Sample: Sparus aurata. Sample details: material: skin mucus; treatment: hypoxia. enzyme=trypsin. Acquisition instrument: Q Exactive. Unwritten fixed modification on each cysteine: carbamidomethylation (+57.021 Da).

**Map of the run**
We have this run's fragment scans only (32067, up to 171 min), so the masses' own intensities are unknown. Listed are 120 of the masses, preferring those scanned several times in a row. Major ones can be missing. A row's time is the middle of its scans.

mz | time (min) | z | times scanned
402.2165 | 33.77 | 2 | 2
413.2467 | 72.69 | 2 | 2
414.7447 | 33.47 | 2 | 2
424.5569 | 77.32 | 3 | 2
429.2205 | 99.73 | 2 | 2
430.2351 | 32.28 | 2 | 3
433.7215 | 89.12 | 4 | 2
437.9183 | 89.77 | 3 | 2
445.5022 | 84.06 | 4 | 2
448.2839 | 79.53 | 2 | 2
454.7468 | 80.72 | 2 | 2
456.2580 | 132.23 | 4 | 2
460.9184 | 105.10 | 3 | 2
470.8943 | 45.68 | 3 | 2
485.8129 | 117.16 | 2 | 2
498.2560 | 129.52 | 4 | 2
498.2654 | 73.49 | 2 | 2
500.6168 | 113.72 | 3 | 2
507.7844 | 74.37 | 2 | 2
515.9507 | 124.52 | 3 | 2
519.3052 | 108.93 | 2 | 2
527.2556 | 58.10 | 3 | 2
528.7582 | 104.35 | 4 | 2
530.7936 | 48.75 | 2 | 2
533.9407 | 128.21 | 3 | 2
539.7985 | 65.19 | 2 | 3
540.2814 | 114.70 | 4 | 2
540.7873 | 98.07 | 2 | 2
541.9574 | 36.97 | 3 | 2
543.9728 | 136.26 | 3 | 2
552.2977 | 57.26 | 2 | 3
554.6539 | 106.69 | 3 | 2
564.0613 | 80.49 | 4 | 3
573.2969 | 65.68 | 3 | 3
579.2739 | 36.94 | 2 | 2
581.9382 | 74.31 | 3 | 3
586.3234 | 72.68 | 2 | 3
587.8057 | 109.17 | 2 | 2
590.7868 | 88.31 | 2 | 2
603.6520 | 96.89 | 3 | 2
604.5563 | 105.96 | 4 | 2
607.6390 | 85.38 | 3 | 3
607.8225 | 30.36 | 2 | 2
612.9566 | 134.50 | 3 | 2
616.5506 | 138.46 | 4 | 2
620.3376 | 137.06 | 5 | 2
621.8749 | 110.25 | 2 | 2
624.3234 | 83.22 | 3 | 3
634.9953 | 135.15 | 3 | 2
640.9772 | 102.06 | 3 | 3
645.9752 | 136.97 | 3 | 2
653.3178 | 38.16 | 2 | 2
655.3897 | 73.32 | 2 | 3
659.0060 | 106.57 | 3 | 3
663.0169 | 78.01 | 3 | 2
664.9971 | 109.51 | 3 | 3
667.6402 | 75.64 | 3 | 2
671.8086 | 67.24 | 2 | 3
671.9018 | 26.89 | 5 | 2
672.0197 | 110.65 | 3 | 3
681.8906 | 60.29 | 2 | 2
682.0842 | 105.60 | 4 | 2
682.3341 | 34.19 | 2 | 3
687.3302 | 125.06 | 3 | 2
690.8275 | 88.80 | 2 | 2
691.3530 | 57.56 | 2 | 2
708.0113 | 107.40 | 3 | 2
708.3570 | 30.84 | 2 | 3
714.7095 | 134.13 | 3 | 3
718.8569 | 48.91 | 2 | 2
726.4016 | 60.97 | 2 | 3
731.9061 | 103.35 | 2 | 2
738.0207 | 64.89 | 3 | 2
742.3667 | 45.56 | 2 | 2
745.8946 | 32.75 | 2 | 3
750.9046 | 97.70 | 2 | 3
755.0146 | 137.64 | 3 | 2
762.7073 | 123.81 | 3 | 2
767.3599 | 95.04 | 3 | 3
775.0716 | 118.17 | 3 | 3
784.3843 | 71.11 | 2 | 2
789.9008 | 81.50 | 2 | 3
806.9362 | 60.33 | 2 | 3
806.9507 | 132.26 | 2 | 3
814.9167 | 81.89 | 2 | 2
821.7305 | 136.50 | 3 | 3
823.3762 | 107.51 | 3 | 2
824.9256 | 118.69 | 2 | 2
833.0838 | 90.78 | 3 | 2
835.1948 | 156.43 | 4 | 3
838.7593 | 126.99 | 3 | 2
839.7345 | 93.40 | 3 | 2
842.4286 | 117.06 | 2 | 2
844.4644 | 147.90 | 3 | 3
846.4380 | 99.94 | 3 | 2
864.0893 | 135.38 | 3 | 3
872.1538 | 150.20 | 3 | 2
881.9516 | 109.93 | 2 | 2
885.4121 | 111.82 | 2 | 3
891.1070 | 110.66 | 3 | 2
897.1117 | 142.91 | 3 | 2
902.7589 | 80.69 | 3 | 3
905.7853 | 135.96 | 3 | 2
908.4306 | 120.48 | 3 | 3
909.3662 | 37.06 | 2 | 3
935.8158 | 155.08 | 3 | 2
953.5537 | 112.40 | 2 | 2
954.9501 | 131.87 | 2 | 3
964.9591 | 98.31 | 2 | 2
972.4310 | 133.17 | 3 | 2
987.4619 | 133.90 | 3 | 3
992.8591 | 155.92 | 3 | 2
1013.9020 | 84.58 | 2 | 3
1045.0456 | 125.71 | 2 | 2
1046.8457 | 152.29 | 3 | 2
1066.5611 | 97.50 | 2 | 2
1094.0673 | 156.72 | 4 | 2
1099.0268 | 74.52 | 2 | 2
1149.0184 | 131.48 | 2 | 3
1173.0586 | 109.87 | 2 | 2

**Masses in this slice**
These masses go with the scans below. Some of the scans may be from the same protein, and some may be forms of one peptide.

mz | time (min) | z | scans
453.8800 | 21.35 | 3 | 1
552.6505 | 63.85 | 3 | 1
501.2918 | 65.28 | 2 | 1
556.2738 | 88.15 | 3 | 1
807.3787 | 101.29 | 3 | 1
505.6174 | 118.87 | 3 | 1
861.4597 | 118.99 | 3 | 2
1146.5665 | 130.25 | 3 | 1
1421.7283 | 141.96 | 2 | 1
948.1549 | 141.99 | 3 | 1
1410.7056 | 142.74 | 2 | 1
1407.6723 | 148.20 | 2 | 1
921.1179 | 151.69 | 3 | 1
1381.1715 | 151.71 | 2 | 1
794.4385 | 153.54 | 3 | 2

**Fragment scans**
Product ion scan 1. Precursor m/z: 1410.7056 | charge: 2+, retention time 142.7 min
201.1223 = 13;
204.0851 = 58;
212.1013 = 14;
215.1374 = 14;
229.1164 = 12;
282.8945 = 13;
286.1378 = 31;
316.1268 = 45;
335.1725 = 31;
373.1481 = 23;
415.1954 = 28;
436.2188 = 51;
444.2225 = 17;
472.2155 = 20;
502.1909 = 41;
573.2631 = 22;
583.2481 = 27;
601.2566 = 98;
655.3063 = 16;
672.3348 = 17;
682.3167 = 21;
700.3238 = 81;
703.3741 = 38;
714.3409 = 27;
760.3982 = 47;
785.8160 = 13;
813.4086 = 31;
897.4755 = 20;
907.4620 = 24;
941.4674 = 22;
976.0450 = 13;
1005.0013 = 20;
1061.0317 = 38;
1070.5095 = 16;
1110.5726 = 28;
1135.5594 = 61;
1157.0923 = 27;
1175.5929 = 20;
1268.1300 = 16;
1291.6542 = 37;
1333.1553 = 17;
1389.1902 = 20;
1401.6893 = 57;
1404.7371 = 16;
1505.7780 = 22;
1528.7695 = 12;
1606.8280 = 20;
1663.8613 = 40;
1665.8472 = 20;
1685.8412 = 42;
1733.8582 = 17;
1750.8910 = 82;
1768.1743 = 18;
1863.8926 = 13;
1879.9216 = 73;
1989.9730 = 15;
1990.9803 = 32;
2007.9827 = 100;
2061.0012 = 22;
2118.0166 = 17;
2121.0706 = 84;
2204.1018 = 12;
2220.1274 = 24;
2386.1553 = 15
Proposed peptides:
#1 VGEWEVIQESGTTLRPMFGPGLTGMK (prob. 99%)
Protein: Ubiquitin carboxyl-terminal hydrolase (USP5, A0A671YFJ7)
Peaks accounted for:
| m/z | ion |
|---|---|
| 201.12 | internal-EV-CO |
| 212.10 | internal-GPG |
| 215.14 | internal-TL |
| 229.12 | internal-EV |
| 286.14 | b3 |
| 316.13 | internal-EW |
| 335.17 | y3 |
| 373.15 | internal-GEW |
| 415.20 | internal-WEV |
| 436.22 | y4 |
| 444.22 | a4 |
| 472.22 | b4 |
| 502.19 | internal-GEWE |
| 573.26 | a5 |
| 583.25 | b5-H2O |
| 601.26 | b5 |
| 672.33 | a6 |
| 682.32 | b6-H2O |
| 700.32 | b6 |
| 703.37 | y7 |
| 760.40 | y8 |
| 813.41 | b7 |
| 907.46 | y9 |
| 941.47 | b8 |
| 1061.03 | y20(2+) |
| 1070.51 | b9 |
| 1110.57 | y21(2+) |
| 1135.56 | y11 |
| 1268.13 | y23(2+) |
| 1291.65 | y12 |
| 1401.69 | precursor-H2O(2+) |
| 1404.74 | y13 |
| 1505.78 | y14 |
| 1606.83 | y15 |
| 1663.86 | y16 |
| 1685.84 | b15 |
| 1733.86 | y17-NH3 |
| 1750.89 | y17 |
| 1879.92 | y18 |
| 1989.97 | y19-H2O |
| 1990.98 | y19-H2O iso1 |
| 2007.98 | y19 |
| 2061.00 | b18 |
| 2118.02 | b19 |
| 2121.07 | y20 |
| 2220.13 | y21 |

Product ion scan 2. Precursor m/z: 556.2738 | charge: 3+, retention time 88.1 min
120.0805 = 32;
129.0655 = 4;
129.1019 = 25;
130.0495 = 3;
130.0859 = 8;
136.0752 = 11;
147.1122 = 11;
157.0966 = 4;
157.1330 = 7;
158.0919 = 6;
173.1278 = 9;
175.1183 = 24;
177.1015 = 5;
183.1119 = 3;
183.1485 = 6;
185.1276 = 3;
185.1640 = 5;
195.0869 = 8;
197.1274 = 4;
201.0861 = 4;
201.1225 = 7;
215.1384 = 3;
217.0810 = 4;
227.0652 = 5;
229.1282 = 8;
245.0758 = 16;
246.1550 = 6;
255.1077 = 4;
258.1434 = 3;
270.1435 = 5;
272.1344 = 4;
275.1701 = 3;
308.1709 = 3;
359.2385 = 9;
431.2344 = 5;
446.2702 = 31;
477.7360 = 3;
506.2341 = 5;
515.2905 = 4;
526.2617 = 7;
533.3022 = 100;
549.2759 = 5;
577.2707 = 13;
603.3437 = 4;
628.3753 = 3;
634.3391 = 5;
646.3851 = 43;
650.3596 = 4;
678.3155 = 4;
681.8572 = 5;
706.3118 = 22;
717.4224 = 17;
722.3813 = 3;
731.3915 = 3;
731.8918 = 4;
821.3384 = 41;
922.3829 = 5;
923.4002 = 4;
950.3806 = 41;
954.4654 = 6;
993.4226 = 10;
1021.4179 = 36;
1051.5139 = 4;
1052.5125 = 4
Proposed peptides:
#1 DRFSAEDEALSSIAR (prob. 99%)
Protein: Leucine-rich repeat flightless-interacting protein 2 (LRRFIP2, A0A671XM37)
Peaks accounted for:
| m/z | ion |
|---|---|
| 120.08 | F immonium |
| 157.13 | internal-AL-CO |
| 158.09 | y1-NH3 |
| 173.13 | internal-LS-CO |
| 175.12 | y1 |
| 183.11 | internal-LS-H2O |
| 185.13 | internal-AL |
| 201.09 | internal-AE |
| 201.12 | internal-LS |
| 217.08 | internal-ED-CO |
| 227.07 | internal-ED-H2O |
| 229.13 | y2-NH3 |
| 245.08 | internal-ED |
| 246.16 | y2 |
| 255.11 | b2-NH3 |
| 272.13 | b2 |
| 359.24 | y3 |
| 446.27 | y4 |
| 506.23 | b4 |
| 515.29 | y5-H2O |
| 533.30 | y5 |
| 549.28 | a5 |
| 577.27 | b5 |
| 628.38 | y6-H2O |
| 646.39 | y6 |
| 678.32 | a6 |
| 706.31 | b6 |
| 717.42 | y7 |
| 821.34 | b7 |
| 922.38 | a8 |
| 950.38 | b8 |
| 993.42 | a9 |
| 1021.42 | b9 |

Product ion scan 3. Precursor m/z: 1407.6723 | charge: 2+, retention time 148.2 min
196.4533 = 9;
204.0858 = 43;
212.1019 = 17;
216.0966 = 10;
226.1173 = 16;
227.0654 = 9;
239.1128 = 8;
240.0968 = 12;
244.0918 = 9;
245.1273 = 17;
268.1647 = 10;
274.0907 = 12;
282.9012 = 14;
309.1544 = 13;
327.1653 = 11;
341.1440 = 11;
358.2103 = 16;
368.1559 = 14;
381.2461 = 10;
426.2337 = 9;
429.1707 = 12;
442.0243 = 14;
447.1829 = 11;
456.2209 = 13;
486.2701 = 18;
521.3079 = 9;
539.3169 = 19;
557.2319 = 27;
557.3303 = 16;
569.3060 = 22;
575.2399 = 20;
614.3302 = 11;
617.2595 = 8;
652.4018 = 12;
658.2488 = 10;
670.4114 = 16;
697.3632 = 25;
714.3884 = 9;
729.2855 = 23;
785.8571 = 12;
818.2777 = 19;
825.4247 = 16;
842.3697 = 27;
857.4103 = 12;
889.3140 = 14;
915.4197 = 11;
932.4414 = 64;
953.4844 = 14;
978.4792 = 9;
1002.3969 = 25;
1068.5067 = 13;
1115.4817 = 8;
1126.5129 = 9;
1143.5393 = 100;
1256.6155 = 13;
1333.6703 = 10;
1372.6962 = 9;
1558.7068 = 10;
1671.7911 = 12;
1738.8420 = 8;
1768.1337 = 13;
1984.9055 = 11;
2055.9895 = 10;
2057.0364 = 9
Proposed peptides:
#1 GTSVVLICPQDGMEAIPNPFIQQQDG (prob. 90%)
Protein: U6 snRNA-associated Sm-like protein LSm7 (LSM7, A0A671YX64)
Peaks accounted for:
| m/z | ion |
|---|---|
| 309.15 | internal-PNP |
| 327.17 | b4-H2O |
| 341.14 | internal-PQD |
| 358.21 | internal-PFI |
| 426.23 | b5-H2O |
| 429.17 | y4-H2O |
| 447.18 | y4 |
| 456.22 | internal-PNPF |
| 486.27 | internal-VLIC |
| 539.32 | b6-H2O |
| 557.23 | y5-H2O |
| 557.33 | b6 |
| 569.31 | internal-PNPFI |
| 575.24 | y5 |
| 614.33 | internal-PFIQQ |
| 652.40 | b7-H2O |
| 658.25 | internal-PQDGME |
| 670.41 | b7 |
| 697.36 | internal-PNPFIQ |
| 915.42 | y8-NH3 |
| 932.44 | y8 |
| 1126.51 | y10-NH3 |
| 1143.54 | y10 |
| 1256.62 | y11 |
| 1558.71 | b15 |
| 1671.79 | b16 |
| 1984.91 | y18 |

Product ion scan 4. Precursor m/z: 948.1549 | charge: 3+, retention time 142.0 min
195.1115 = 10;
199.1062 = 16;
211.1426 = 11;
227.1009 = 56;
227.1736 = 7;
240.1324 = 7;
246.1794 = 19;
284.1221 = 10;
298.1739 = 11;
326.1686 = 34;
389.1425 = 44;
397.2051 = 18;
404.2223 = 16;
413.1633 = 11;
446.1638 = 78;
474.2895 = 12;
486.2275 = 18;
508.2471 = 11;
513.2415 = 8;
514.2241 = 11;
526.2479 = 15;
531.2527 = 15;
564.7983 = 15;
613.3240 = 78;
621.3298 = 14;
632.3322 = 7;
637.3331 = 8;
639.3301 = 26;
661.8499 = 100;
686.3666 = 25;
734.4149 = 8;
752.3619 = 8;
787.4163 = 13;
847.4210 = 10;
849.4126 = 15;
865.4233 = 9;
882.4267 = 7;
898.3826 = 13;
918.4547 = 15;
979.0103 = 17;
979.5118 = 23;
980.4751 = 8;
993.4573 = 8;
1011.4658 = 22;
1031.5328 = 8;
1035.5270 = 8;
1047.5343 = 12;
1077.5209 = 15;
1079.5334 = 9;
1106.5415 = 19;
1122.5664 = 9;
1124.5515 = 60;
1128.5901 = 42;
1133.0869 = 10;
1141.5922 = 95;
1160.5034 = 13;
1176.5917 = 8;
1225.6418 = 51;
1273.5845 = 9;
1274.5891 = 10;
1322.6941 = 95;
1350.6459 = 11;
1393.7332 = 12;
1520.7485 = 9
Proposed peptides:
#1 ATGQQPGEELLPEVAPPPLMTPDVEVK (prob. 99%)
Protein: Ubiquitin carboxyl-terminal hydrolase (USP5, A0A671YFJ7)
Peaks accounted for:
| m/z | ion |
|---|---|
| 195.11 | internal-PP |
| 199.11 | internal-TP |
| 211.14 | internal-LP |
| 227.10 | internal-PE |
| 227.17 | internal-LL |
| 246.18 | y2 |
| 284.12 | internal-PGE |
| 326.17 | internal-PEV |
| 397.21 | internal-PEVA |
| 413.16 | internal-PGEE |
| 474.29 | y4 |
| 486.23 | b5 |
| 526.25 | internal-PGEEL |
| 564.80 | y10(2+) |
| 613.32 | y11(2+) |
| 637.33 | internal-PPPLMT |
| 639.33 | internal-PGEELL |
| 661.85 | y12(2+) |
| 686.37 | y6 |
| 787.42 | y7 |
| 898.38 | b9 |
| 918.45 | y8 |
| 993.46 | b10-H2O |
| 1011.47 | b10 |
| 1031.53 | y9 |
| 1106.54 | b11-H2O |
| 1124.55 | b11 |
| 1128.59 | y10 |
| 1225.64 | y11 |
| 1322.69 | y12 |
| 1350.65 | b13 |
| 1393.73 | y13 |
| 1520.75 | b15 |

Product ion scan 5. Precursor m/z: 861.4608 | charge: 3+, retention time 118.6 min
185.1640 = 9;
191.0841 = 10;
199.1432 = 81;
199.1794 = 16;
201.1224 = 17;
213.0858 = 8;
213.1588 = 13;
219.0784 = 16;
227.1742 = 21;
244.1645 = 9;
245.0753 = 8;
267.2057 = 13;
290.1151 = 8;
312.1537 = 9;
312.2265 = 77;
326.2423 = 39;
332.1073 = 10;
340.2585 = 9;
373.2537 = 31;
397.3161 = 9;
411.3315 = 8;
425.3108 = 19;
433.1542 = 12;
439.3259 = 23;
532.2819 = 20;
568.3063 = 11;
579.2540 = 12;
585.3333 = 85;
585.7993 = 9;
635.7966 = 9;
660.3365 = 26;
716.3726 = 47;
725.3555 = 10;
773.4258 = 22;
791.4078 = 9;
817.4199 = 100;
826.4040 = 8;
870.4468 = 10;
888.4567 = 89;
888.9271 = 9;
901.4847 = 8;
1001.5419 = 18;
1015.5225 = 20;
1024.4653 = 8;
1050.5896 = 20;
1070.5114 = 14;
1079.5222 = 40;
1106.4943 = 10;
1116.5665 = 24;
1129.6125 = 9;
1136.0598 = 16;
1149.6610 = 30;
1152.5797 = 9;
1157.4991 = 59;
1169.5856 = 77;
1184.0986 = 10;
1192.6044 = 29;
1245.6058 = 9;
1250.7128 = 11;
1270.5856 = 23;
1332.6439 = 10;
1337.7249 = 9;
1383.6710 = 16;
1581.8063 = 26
Proposed peptides:
#1 VVILPDRQEVTSEDLATMPDVVR (prob. 90%)
Protein: Ubiquitin carboxyl-terminal hydrolase (USP5, A0A671YFJ7)
Peaks accounted for:
| m/z | ion |
|---|---|
| 185.16 | internal-VI-CO |
| 199.14 | b2 |
| 199.18 | internal-IL-CO |
| 201.12 | internal-VT |
| 213.09 | internal-PD |
| 213.16 | internal-VI |
| 227.17 | internal-IL |
| 245.08 | internal-ED |
| 312.15 | internal-PDV |
| 312.23 | b3 |
| 326.24 | internal-VIL |
| 332.11 | internal-SED |
| 373.25 | y3 |
| 397.32 | a4 |
| 425.31 | b4 |
| 433.15 | internal-TSED |
| 568.31 | y5-NH3 |
| 585.33 | y5 |
| 716.37 | y6 |
| 725.36 | internal-PDRQEV |
| 791.41 | b14(2+) |
| 817.42 | y7 |
| 870.45 | y8-H2O |
| 888.46 | y8 |
| 1001.54 | y9 |
| 1050.59 | b9 |
| 1070.51 | y19-H2O(2+) |
| 1079.52 | y19(2+) |
| 1116.57 | y10 |
| 1136.06 | y20(2+) |
| 1149.66 | b10 |
| 1184.10 | y21-NH3(2+) |
| 1192.60 | y21(2+) |
| 1245.61 | y11 |
| 1250.71 | b11 |
| 1332.64 | y12 |
| 1337.72 | b12 |
| 1581.81 | b14 |

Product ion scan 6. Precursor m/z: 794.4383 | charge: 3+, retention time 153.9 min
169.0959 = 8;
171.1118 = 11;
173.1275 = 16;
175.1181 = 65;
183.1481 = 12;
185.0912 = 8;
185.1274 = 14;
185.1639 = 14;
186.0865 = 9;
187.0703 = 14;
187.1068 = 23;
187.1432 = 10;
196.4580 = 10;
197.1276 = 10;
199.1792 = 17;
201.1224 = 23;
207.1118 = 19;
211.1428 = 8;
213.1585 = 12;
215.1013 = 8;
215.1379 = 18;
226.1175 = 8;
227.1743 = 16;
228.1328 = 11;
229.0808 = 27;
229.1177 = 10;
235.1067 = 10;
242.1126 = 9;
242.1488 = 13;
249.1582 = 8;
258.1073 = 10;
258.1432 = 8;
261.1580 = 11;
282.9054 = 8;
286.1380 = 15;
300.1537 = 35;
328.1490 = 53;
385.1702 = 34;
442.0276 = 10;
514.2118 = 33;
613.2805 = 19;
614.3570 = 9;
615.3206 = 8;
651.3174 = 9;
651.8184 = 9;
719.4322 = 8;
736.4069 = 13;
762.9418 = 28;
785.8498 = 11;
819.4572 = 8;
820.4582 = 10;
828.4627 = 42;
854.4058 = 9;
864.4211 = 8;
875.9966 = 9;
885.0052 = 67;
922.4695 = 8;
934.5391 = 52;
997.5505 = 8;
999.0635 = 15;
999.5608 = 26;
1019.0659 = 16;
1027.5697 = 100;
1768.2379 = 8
Proposed peptides:
#1 (ac)-ADVGEVLMSVLSTIRVPKPGDR (prob. 90%)
Protein: Ubiquitin carboxyl-terminal hydrolase (USP5, A0A671YFJ7)
Peaks accounted for:
| m/z | ion |
|---|---|
| 169.10 | internal-SV-H2O |
| 173.13 | internal-LS-CO |
| 175.12 | y1 |
| 185.16 | internal-VL-CO |
| 187.07 | internal-GE |
| 187.11 | internal-SV |
| 187.14 | internal-TI-CO |
| 197.13 | internal-VP |
| 201.12 | internal-LS |
| 213.16 | internal-VL |
| 215.10 | internal-DV |
| 215.14 | internal-TI |
| 229.08 | b2 |
| 229.12 | internal-EV |
| 286.14 | internal-VGE |
| 300.15 | a3 |
| 328.15 | b3 |
| 385.17 | b4 |
| 514.21 | b5 |
| 613.28 | b6 |
| 719.43 | y13(2+) |
| 762.94 | y14(2+) |
| 819.46 | y15-H2O(2+) |
| 828.46 | y15(2+) |
| 876.00 | y16-H2O(2+) |
| 885.01 | y16(2+) |
| 934.54 | y17(2+) |
| 999.06 | y18(2+) |
| 999.56 | y18(2+) iso1 |
| 1019.07 | y19-NH3(2+) |
| 1027.57 | y19(2+) |

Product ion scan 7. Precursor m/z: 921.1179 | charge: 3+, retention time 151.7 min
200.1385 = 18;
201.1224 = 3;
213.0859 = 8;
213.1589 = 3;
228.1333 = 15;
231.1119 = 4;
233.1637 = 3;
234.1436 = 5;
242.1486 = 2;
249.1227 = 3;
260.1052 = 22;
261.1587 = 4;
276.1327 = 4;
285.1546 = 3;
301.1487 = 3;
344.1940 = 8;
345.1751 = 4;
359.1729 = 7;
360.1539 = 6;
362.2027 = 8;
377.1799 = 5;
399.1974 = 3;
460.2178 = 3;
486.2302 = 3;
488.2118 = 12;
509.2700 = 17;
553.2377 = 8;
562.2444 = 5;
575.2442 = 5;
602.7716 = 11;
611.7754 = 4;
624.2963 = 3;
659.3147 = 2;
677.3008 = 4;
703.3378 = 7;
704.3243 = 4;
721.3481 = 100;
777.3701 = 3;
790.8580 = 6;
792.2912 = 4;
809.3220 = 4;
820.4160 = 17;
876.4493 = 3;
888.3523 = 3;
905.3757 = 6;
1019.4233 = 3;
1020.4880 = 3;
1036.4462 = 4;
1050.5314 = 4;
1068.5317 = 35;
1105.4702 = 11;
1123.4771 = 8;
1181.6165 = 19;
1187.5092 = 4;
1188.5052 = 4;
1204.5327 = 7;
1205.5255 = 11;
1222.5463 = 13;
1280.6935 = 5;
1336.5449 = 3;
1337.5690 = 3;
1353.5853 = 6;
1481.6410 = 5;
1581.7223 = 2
Proposed peptides:
#1 NLGNSCYLNSVMQVLFTVPDFQSK (prob. 99%)
Protein: Ubiquitin carboxyl-terminal hydrolase (USP5, A0A671YFJ7)
Peaks accounted for:
| m/z | ion |
|---|---|
| 200.14 | a2 |
| 201.12 | internal-TV |
| 213.09 | internal-PD |
| 213.16 | internal-VL |
| 228.13 | b2 |
| 231.11 | internal-FT-H2O |
| 233.16 | internal-LF-CO |
| 234.14 | y2 |
| 249.12 | internal-FT |
| 260.11 | internal-MQ |
| 261.16 | internal-LF |
| 276.13 | internal-FQ |
| 285.15 | b3 |
| 301.15 | internal-NSV |
| 344.19 | y3-H2O |
| 345.18 | y3-NH3 |
| 359.17 | internal-VMQ |
| 360.15 | internal-PDF |
| 362.20 | y3 |
| 399.20 | b4 |
| 486.23 | b5 |
| 488.21 | internal-PDFQ |
| 509.27 | y4 |
| 575.24 | internal-PDFQS |
| 624.30 | y5 |
| 703.34 | y6-H2O |
| 704.32 | y6-NH3 |
| 721.35 | y6 |
| 792.29 | b7-NH3 |
| 809.32 | b7 |
| 820.42 | y7 |
| 905.38 | b8-NH3 |
| 1019.42 | b9-NH3 |
| 1036.45 | b9 |
| 1068.53 | y9 |
| 1105.47 | b10-H2O |
| 1123.48 | b10 |
| 1181.62 | y10 |
| 1204.53 | b11-H2O |
| 1205.53 | b11-NH3 |
| 1222.55 | b11 |
| 1280.69 | y11 |
| 1353.59 | b12 |
| 1481.64 | b13 |

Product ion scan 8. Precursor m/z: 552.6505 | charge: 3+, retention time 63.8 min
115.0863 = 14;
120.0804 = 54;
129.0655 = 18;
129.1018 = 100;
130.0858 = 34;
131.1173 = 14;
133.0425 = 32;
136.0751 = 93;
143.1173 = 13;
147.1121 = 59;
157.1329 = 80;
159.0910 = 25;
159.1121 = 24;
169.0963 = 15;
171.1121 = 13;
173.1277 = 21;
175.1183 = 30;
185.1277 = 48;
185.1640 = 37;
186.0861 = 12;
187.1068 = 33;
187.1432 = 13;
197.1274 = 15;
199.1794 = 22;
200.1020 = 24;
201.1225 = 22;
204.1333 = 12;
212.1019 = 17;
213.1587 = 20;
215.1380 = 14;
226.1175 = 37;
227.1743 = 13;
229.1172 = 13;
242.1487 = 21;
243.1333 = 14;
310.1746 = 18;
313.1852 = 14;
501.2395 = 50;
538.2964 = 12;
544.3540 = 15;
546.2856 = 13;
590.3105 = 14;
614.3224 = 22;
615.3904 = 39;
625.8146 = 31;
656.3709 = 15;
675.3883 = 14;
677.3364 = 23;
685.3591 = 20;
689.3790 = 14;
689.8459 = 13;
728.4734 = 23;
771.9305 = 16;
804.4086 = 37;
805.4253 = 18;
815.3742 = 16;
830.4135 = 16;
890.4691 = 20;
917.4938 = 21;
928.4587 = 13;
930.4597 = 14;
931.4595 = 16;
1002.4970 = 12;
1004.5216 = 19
Proposed peptides:
#1 LAEEKDELLAQIRK (prob. 99%)
Protein: Leucine-rich repeat flightless-interacting protein 2 (LRRFIP2, A0A671XM37)
Peaks accounted for:
| m/z | ion |
|---|---|
| 129.10 | y1-H2O |
| 130.09 | y1-NH3 |
| 147.11 | y1 |
| 157.13 | a2 |
| 185.13 | b2 |
| 313.19 | internal-LAQ |
| 544.35 | y4 |
| 615.39 | y5 |
| 728.47 | y6 |
| 771.93 | y13(2+) |
| 815.37 | b7 |
| 928.46 | b8 |

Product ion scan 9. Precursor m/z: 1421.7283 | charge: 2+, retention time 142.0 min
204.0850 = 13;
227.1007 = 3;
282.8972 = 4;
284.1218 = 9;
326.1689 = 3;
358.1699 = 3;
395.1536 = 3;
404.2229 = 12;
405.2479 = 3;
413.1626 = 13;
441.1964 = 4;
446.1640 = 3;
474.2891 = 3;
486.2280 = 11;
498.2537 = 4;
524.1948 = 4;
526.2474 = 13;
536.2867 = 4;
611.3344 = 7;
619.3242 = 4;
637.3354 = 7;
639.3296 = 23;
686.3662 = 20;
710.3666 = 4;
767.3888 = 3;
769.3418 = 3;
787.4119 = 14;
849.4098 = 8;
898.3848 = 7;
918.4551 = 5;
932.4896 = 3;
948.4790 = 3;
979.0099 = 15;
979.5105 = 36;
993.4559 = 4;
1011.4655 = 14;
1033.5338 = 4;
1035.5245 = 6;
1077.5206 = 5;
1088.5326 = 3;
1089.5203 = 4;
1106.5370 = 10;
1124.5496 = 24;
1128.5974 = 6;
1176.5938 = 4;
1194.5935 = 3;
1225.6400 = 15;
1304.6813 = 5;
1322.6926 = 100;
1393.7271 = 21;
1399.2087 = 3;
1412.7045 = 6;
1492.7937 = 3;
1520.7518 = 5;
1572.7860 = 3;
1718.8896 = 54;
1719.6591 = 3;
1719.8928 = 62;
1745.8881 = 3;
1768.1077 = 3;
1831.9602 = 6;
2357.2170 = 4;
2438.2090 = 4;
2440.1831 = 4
Same neutral mass as scan 4, in a different charge state and at about the same time. Recurring here: scan 4's y4, y6, y7, y8, y10, y11, y12 and y13.
Proposed peptides:
#1 ATGQQPGEELLPEVAPPPLMTPDVEVK (prob. 99%)
Protein: Ubiquitin carboxyl-terminal hydrolase (USP5, A0A671YFJ7)
Peaks accounted for:
| m/z | ion |
|---|---|
| 227.10 | internal-PE |
| 284.12 | internal-PGE |
| 326.17 | internal-PEV |
| 358.17 | b4 |
| 405.25 | internal-PPPL |
| 413.16 | internal-PGEE |
| 441.20 | internal-PDVE |
| 474.29 | y4 |
| 486.23 | b5 |
| 526.25 | internal-PGEEL |
| 536.29 | internal-PPPLM |
| 637.34 | internal-PPPLMT |
| 639.33 | internal-PGEELL |
| 686.37 | y6 |
| 769.34 | b8 |
| 787.41 | y7 |
| 898.38 | b9 |
| 918.46 | y8 |
| 993.46 | b10-H2O |
| 1011.47 | b10 |
| 1106.54 | b11-H2O |
| 1124.55 | b11 |
| 1128.60 | y10 |
| 1225.64 | y11 |
| 1304.68 | y12-H2O |
| 1322.69 | y12 |
| 1393.73 | y13 |
| 1412.70 | precursor-H2O(2+) |
| 1492.79 | y14 |
| 1520.75 | b15 |
| 1718.89 | y16 |
| 1719.89 | y16 iso1 |
| 1831.96 | y17 |
| 2357.22 | y22 |

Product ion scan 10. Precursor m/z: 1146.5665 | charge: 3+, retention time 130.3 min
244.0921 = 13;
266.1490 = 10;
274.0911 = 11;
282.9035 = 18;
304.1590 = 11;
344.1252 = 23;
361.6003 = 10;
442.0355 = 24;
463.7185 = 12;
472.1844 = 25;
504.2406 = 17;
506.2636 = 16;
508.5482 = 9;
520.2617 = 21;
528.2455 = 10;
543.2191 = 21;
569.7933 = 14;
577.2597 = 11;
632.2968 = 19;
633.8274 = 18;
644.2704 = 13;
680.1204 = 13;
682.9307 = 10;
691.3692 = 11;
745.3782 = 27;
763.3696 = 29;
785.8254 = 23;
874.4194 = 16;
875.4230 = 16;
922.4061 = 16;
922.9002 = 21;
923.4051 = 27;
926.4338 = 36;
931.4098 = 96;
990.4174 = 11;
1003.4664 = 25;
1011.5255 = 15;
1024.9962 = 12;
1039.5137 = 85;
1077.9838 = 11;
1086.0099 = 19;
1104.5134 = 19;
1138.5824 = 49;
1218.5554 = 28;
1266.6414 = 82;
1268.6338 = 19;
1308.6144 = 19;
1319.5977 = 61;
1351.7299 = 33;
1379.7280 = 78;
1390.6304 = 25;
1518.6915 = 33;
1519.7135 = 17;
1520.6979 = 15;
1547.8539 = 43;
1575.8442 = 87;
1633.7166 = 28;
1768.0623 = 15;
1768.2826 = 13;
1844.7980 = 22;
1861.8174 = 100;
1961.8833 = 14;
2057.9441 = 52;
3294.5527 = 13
Proposed peptides:
#1 YTQRVDYIVQLPVPMDQATNTEELQEAER as its M+1 isotope (prob. 99%)
Protein: Ubiquitin carboxyl-terminal hydrolase (USP5, A0A671YFJ7)
Peaks accounted for:
| m/z | ion |
|---|---|
| 244.09 | internal-DQ |
| 304.16 | y2 |
| 344.13 | internal-PMD |
| 463.72 | b7(2+) |
| 472.18 | internal-PMDQ |
| 504.24 | y4 |
| 520.26 | b8(2+) |
| 543.22 | internal-PMDQA |
| 569.79 | b9(2+) |
| 632.30 | y5 |
| 633.83 | b10(2+) |
| 644.27 | internal-PMDQAT |
| 745.38 | y6 |
| 763.37 | b6 |
| 874.42 | y7 |
| 875.42 | y7 iso1 |
| 922.41 | y16-H2O(2+) |
| 922.90 | y16-NH3(2+) |
| 923.41 | y16-NH3(2+) iso1 |
| 926.43 | b7 |
| 931.41 | y16(2+) |
| 1003.47 | y8 |
| 1011.53 | a8 |
| 1039.51 | b8 |
| 1086.01 | y19(2+) |
| 1104.51 | y9 |
| 1138.58 | b9 |
| 1218.56 | y10 |
| 1266.64 | b10 |
| 1319.60 | y11 |
| 1351.73 | a11 |
| 1379.73 | b11 |
| 1390.63 | y12 |
| 1518.69 | y13 |
| 1547.85 | a13 |
| 1575.84 | b13 |
| 1633.72 | y14 |
| 1844.80 | y16-NH3 |
| 1861.82 | y16 |
| 2057.94 | y18 |

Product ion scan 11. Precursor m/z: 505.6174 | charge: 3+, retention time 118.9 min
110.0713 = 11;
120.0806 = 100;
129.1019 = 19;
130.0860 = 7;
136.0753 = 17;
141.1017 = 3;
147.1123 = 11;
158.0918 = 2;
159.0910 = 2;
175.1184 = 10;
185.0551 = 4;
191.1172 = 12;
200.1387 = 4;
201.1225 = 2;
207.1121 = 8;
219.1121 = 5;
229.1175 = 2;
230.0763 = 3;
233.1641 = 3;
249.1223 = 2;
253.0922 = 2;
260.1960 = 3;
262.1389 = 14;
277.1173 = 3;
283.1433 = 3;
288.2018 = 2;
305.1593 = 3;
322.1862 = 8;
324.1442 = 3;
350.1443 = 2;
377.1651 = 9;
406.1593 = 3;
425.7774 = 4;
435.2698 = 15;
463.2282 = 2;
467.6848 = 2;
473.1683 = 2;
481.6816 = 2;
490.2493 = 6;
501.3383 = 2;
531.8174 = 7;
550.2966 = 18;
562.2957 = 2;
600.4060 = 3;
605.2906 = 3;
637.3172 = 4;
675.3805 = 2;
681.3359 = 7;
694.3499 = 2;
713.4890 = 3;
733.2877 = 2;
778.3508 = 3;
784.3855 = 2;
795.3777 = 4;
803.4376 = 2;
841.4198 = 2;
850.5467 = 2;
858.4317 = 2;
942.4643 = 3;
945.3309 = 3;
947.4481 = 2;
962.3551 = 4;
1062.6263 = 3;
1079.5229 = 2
Proposed peptides:
#1 FASFPDHLVIQIK (prob. 99%)
Protein: Ubiquitin carboxyl-terminal hydrolase (USP5, A0A671YFJ7)
Peaks accounted for:
| m/z | ion |
|---|---|
| 110.07 | H immonium |
| 120.08 | F immonium |
| 129.10 | y1-H2O |
| 130.09 | y1-NH3 |
| 147.11 | y1 |
| 191.12 | a2 |
| 219.11 | b2 |
| 253.09 | internal-DH |
| 260.20 | y2 |
| 350.14 | internal-PDH |
| 425.78 | y7(2+) |
| 463.23 | internal-PDHL |
| 501.34 | y4 |
| 531.82 | y9(2+) |
| 562.30 | internal-PDHLV |
| 600.41 | y5 |
| 675.38 | y12-H2O(2+) |
| 713.49 | y6 |
| 850.55 | y7 |
| 1062.63 | y9 |
Probably mixed in: DNLDDHDHIYFFLDDK (4+, m/z 506.23): b2 230.08, y2 262.14, y3 377.17, y4 490.25, y5 637.32, y6 784.39, y7 947.45, b8 962.36

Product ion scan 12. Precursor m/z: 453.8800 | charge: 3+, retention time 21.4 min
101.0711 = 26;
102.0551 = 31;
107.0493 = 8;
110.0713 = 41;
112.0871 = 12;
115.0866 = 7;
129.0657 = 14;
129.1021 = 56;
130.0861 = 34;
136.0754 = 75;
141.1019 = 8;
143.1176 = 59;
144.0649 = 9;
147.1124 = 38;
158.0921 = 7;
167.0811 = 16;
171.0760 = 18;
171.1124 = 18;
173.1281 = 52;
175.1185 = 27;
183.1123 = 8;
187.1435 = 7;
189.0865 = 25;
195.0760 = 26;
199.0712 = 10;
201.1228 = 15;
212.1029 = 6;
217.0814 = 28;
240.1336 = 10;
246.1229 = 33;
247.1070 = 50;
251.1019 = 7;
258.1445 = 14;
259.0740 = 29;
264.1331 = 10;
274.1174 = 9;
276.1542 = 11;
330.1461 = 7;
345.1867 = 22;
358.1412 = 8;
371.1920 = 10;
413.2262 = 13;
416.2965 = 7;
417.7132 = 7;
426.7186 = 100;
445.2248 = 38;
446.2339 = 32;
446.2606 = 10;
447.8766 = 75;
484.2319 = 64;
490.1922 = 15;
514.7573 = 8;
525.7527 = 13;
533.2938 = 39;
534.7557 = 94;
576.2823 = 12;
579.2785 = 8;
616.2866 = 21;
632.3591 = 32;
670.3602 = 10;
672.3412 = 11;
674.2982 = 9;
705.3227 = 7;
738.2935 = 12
Proposed peptides:
#1 QYTDYSRPSSR (prob. 99%)
Protein: Leucine-rich repeat flightless-interacting protein 2 (LRRFIP2, A0A671XM37)
Peaks accounted for:
| m/z | ion |
|---|---|
| 101.07 | a1 |
| 112.09 | R-NH3 immonium |
| 136.08 | Y immonium |
| 158.09 | y1-NH3 |
| 175.12 | y1 |
| 264.13 | a2 |
| 274.12 | b2-H2O |
| 345.19 | y6(2+) |
| 417.71 | y7-H2O(2+) |
| 426.72 | y7(2+) |
| 446.23 | y4 |
| 447.88 | precursor-H2O(3+) |
| 484.23 | y8(2+) |
| 490.19 | b4-H2O |
| 525.75 | y9-H2O(2+) |
| 534.76 | y9(2+) |
| 616.29 | y10(2+) |
| 672.34 | y6-NH3 |

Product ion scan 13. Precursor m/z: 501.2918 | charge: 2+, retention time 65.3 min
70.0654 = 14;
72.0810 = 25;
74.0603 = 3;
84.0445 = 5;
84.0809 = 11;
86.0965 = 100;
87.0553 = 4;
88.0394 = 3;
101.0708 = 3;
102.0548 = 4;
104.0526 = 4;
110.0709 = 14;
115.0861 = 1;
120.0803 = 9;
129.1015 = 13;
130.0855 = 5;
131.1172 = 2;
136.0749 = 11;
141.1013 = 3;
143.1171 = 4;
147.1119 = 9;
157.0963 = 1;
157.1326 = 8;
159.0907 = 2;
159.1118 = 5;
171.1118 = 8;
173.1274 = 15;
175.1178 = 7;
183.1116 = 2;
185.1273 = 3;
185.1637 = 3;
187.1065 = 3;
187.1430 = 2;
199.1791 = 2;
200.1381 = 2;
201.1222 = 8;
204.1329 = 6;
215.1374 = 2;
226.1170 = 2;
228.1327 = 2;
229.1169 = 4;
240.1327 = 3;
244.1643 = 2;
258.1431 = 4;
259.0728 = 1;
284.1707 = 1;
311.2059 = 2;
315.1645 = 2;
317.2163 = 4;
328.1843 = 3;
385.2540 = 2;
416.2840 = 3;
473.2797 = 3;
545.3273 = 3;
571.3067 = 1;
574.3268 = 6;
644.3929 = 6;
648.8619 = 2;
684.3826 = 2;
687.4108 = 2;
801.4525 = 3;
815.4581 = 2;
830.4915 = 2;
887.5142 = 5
Proposed peptides:
#1 SLNLTALNR (prob. 99%)
Protein: Acylamino-acid-releasing enzyme (zgc:136971, A0A671YXC0)
Peaks accounted for:
| m/z | ion |
|---|---|
| 74.06 | T immonium |
| 86.10 | L/I immonium |
| 87.06 | N immonium |
| 173.13 | a2 |
| 175.12 | y1 |
| 183.11 | b2-H2O |
| 201.12 | b2 |
| 315.16 | b3 |
| 473.28 | y4 |
| 574.33 | y5 |
| 687.41 | y6 |
| 801.45 | y7 |
Probably mixed in: IGSVVEVIGK (2+, m/z 500.81): y1 147.11, b2 171.11, y2 204.13, b3 258.14, y3 317.22, y4 416.28, y5 545.33, y6 644.39, y8 830.49, y9 887.51

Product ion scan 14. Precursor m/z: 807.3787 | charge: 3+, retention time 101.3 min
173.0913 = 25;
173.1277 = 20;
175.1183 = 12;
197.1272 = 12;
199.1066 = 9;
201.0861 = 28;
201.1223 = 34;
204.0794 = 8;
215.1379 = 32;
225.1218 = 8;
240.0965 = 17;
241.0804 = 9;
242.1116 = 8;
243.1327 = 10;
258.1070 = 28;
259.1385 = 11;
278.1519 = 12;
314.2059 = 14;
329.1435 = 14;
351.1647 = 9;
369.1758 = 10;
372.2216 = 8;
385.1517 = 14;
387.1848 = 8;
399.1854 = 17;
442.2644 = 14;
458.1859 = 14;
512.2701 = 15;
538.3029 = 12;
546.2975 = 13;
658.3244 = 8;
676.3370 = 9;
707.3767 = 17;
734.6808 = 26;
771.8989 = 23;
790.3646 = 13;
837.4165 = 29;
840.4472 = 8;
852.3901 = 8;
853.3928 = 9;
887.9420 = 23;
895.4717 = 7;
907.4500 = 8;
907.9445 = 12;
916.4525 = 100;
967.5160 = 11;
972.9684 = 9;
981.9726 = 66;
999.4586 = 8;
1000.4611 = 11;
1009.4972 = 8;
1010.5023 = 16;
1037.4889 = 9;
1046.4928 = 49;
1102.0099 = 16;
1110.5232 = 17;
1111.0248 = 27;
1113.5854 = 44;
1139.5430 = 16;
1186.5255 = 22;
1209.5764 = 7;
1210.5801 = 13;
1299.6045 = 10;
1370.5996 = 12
Proposed peptides:
#1 AEQEMGTMEQNINRLEGQVSR (prob. 99%)
Protein: Leucine-rich repeat flightless-interacting protein 2 (LRRFIP2, A0A671XM37)
Peaks accounted for:
| m/z | ion |
|---|---|
| 173.09 | a2 |
| 175.12 | y1 |
| 201.09 | b2 |
| 215.14 | internal-LE-CO |
| 225.12 | internal-LE-H2O |
| 240.10 | internal-EQ-H2O |
| 243.13 | internal-LE |
| 258.11 | internal-EQ |
| 329.14 | b3 |
| 458.19 | b4 |
| 546.30 | y5 |
| 707.38 | y12(2+) |
| 771.90 | y13(2+) |
| 837.42 | y14(2+) |
| 887.94 | y15(2+) |
| 907.45 | y16-H2O(2+) |
| 907.94 | y16-NH3(2+) |
| 916.45 | y16(2+) |
| 972.97 | y17-H2O(2+) |
| 981.97 | y17(2+) |
| 1037.49 | y18-H2O(2+) |
| 1046.49 | y18(2+) |
| 1102.01 | y19-NH3(2+) |
| 1110.52 | y19(2+) |
| 1111.02 | y19(2+) iso1 |

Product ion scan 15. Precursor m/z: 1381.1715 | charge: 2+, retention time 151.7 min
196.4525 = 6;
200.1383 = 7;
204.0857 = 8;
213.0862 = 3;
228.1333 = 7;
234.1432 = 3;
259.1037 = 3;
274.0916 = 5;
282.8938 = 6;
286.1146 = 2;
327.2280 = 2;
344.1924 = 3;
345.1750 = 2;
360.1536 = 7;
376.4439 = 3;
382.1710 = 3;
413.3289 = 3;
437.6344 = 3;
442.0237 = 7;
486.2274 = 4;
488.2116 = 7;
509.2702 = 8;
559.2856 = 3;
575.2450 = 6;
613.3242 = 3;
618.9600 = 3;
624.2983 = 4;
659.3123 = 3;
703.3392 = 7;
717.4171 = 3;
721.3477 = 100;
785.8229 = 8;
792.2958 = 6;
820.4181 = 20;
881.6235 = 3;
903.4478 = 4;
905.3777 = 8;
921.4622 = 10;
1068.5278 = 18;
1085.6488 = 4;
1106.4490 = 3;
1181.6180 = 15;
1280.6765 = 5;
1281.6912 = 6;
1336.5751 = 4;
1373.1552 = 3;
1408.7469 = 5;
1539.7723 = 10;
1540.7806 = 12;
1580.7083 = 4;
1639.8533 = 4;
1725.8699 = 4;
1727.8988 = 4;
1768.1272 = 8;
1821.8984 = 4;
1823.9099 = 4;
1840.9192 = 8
Same neutral mass as scan 7, in a different charge state and at about the same time. Recurring here: scan 7's y2, y4, y5, y6, y7, y9, y10 and y11.
Proposed peptides:
#1 NLGNSCYLNSVMQVLFTVPDFQSK (prob. 99%)
Protein: Ubiquitin carboxyl-terminal hydrolase (USP5, A0A671YFJ7)
Peaks accounted for:
| m/z | ion |
|---|---|
| 200.14 | a2 |
| 213.09 | internal-PD |
| 228.13 | b2 |
| 234.14 | y2 |
| 259.10 | internal-GNS |
| 344.19 | y3-H2O |
| 345.18 | y3-NH3 |
| 360.15 | internal-PDF |
| 382.17 | b4-NH3 |
| 486.23 | b5 |
| 488.21 | internal-PDFQ |
| 509.27 | y4 |
| 575.25 | internal-PDFQS |
| 624.30 | y5 |
| 703.34 | y6-H2O |
| 721.35 | y6 |
| 792.30 | b7-NH3 |
| 820.42 | y7 |
| 903.45 | y8-H2O |
| 905.38 | b8-NH3 |
| 921.46 | y8 |
| 1068.53 | y9 |
| 1106.45 | b10-NH3 |
| 1181.62 | y10 |
| 1280.68 | y11 |
| 1336.58 | b12-NH3 |
| 1408.75 | y12 |
| 1539.77 | y13 |
| 1540.78 | y13 iso1 |
| 1580.71 | b14 |
| 1725.87 | y15 |
| 1821.90 | y16-H2O |

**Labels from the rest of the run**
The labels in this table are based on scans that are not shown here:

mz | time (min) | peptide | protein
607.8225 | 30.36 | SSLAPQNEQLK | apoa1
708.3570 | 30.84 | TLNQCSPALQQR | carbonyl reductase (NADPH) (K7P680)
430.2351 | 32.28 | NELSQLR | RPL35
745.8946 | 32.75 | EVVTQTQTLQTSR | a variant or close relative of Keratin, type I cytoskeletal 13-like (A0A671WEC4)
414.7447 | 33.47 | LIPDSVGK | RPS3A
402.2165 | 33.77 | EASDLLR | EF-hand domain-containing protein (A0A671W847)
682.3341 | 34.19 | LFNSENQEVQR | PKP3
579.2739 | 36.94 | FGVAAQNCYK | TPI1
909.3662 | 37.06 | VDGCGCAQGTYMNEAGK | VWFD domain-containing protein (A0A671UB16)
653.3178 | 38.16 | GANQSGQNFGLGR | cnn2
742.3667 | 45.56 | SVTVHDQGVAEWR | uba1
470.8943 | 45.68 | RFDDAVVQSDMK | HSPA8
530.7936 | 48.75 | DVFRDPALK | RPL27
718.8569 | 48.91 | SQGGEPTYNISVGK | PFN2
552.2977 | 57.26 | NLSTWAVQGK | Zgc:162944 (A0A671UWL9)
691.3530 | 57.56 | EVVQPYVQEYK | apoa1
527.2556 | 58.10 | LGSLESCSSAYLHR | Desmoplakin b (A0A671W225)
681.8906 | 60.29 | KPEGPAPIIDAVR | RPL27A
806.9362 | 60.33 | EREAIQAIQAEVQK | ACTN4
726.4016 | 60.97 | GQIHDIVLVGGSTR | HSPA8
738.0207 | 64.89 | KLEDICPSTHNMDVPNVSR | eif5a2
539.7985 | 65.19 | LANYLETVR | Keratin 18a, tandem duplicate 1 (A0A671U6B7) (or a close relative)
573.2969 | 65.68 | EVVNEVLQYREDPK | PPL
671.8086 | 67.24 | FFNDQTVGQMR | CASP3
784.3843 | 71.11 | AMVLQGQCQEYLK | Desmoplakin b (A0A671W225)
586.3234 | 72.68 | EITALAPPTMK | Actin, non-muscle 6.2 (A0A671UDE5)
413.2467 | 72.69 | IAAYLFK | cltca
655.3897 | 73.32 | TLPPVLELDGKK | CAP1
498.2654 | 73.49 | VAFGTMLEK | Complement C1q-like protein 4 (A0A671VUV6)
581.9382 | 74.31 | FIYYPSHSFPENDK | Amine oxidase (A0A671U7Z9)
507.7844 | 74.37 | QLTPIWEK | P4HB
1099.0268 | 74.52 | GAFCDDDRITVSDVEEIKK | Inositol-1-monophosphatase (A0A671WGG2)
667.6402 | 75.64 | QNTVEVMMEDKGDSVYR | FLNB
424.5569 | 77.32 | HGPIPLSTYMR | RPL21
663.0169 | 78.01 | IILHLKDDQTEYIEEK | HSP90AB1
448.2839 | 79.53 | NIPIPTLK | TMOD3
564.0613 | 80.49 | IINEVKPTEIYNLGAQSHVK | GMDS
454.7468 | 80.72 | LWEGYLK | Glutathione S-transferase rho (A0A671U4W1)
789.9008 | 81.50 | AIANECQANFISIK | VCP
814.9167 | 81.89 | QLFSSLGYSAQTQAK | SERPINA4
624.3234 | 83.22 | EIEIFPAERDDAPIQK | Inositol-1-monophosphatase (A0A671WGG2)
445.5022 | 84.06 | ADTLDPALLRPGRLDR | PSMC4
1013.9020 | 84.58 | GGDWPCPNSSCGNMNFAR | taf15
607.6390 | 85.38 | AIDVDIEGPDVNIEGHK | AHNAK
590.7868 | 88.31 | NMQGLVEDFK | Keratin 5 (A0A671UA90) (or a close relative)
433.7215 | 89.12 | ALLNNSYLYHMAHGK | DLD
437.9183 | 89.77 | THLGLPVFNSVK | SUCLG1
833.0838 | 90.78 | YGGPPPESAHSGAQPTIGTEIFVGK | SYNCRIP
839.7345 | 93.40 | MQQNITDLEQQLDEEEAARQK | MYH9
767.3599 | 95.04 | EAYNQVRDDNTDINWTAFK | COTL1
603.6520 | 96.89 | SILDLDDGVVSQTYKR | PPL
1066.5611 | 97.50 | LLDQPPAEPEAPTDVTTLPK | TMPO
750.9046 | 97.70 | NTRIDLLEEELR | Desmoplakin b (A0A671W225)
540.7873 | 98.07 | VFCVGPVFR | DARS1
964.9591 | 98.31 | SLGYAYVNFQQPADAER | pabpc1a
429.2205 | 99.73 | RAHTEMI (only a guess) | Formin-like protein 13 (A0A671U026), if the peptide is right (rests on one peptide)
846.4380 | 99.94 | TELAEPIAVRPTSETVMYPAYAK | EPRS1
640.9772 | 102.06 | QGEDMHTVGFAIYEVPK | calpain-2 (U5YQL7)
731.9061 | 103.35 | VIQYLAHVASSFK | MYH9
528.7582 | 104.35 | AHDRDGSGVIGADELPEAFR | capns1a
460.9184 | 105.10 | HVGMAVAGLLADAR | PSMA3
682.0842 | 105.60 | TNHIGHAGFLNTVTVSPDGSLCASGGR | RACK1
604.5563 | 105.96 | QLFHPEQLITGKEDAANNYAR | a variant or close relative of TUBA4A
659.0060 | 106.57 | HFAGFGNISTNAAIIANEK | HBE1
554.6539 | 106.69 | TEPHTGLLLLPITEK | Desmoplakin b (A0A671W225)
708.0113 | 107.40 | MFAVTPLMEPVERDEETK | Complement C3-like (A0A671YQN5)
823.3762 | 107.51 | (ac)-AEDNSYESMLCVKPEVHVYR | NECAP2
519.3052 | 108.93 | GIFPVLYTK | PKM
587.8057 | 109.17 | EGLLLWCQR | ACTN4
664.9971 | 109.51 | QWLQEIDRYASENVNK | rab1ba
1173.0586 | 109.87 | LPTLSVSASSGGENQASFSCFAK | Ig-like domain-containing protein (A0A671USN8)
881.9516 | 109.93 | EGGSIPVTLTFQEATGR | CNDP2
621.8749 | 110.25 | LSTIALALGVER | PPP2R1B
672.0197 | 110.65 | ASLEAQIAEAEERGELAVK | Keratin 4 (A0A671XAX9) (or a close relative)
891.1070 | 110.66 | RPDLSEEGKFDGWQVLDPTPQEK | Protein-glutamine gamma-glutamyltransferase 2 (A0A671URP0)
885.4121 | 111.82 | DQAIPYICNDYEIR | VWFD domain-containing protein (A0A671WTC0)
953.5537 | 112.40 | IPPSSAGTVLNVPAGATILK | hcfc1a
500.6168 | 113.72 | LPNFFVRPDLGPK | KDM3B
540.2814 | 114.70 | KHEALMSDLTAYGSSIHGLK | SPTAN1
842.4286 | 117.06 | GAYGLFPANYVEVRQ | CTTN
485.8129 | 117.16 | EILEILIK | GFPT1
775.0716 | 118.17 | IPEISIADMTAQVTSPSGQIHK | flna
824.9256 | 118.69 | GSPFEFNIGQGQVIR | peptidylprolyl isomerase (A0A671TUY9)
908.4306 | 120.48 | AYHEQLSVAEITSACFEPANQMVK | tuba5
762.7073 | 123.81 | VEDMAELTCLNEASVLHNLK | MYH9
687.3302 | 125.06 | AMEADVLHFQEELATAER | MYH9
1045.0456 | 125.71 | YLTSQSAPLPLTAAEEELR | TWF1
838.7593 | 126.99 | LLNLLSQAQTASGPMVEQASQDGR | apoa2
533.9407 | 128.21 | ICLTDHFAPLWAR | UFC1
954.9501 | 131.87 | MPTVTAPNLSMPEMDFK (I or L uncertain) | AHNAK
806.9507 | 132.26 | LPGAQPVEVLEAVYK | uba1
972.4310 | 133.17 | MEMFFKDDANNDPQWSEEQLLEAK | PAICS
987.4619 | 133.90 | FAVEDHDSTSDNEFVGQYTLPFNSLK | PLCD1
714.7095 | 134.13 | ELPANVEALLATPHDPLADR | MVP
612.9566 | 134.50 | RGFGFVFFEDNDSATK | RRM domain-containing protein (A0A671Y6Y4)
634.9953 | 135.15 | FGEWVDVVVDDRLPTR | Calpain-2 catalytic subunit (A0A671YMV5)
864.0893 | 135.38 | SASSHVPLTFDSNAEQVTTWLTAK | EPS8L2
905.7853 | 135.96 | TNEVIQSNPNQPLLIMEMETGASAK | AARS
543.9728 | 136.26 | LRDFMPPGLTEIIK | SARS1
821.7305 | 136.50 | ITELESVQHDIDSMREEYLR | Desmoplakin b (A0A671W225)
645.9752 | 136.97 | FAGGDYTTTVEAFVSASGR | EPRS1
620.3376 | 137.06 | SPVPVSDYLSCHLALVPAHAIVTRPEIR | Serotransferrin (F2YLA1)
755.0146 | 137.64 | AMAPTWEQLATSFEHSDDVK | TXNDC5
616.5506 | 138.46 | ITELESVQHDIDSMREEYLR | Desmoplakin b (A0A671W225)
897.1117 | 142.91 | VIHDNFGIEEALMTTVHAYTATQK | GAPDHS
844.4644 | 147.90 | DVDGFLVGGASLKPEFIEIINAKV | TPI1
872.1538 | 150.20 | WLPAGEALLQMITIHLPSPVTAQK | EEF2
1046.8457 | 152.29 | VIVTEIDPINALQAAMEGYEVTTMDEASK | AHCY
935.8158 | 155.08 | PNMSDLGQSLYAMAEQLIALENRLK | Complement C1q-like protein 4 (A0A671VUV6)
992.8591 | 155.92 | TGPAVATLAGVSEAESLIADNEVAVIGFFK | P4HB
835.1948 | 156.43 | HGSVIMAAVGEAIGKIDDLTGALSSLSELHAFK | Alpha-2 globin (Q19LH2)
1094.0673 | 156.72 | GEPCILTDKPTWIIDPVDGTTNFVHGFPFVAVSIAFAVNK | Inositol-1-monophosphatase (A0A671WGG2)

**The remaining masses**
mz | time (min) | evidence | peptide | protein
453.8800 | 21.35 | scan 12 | QYTDYSRPSSR | LRRFIP2
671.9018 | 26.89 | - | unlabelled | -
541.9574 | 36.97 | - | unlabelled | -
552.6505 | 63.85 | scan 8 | LAEEKDELLAQIRK | LRRFIP2
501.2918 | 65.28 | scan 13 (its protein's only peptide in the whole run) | SLNLTALNR | Acylamino-acid-releasing enzyme (A0A671YXC0) (rests on one peptide)
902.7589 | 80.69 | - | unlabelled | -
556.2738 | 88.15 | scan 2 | DRFSAEDEALSSIAR | LRRFIP2
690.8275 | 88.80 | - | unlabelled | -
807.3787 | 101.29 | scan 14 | AEQEMGTMEQNINRLEGQVSR | LRRFIP2
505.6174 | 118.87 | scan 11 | FASFPDHLVIQIK | USP5
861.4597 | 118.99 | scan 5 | VVILPDRQEVTSEDLATMPDVVR | USP5
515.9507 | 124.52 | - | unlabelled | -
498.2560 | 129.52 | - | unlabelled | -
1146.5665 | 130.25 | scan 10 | YTQRVDYIVQLPVPMDQATNTEELQEAER as its M+1 isotope | USP5
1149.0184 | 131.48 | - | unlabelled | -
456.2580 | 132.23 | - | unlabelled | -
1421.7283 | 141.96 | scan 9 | ATGQQPGEELLPEVAPPPLMTPDVEVK | USP5
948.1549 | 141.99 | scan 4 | ATGQQPGEELLPEVAPPPLMTPDVEVK | USP5
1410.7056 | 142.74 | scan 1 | VGEWEVIQESGTTLRPMFGPGLTGMK | USP5
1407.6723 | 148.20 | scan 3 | GTSVVLICPQDGMEAIPNPFIQQQDG | LSM7
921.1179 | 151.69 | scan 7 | NLGNSCYLNSVMQVLFTVPDFQSK | USP5
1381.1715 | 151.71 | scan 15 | NLGNSCYLNSVMQVLFTVPDFQSK | USP5
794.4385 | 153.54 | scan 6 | (ac)-ADVGEVLMSVLSTIRVPKPGDR | USP5

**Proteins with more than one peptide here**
- Scans 1, 4, 5, 6, 7, 9, 10, 11 and 15: 7 peptides of Ubiquitin carboxyl-terminal hydrolase (USP5, A0A671YFJ7). These scans cover residues 2-23, 119-141, 301-350, 476-504, 555-567 and 597-623 of its 847 residues.
- Scans 2, 8, 12 and 14: 4 peptides of Leucine-rich repeat flightless-interacting protein 2 (LRRFIP2, A0A671XM37). These scans cover residues 15-29, 326-336, 604-617 and 671-691 of its 752 residues.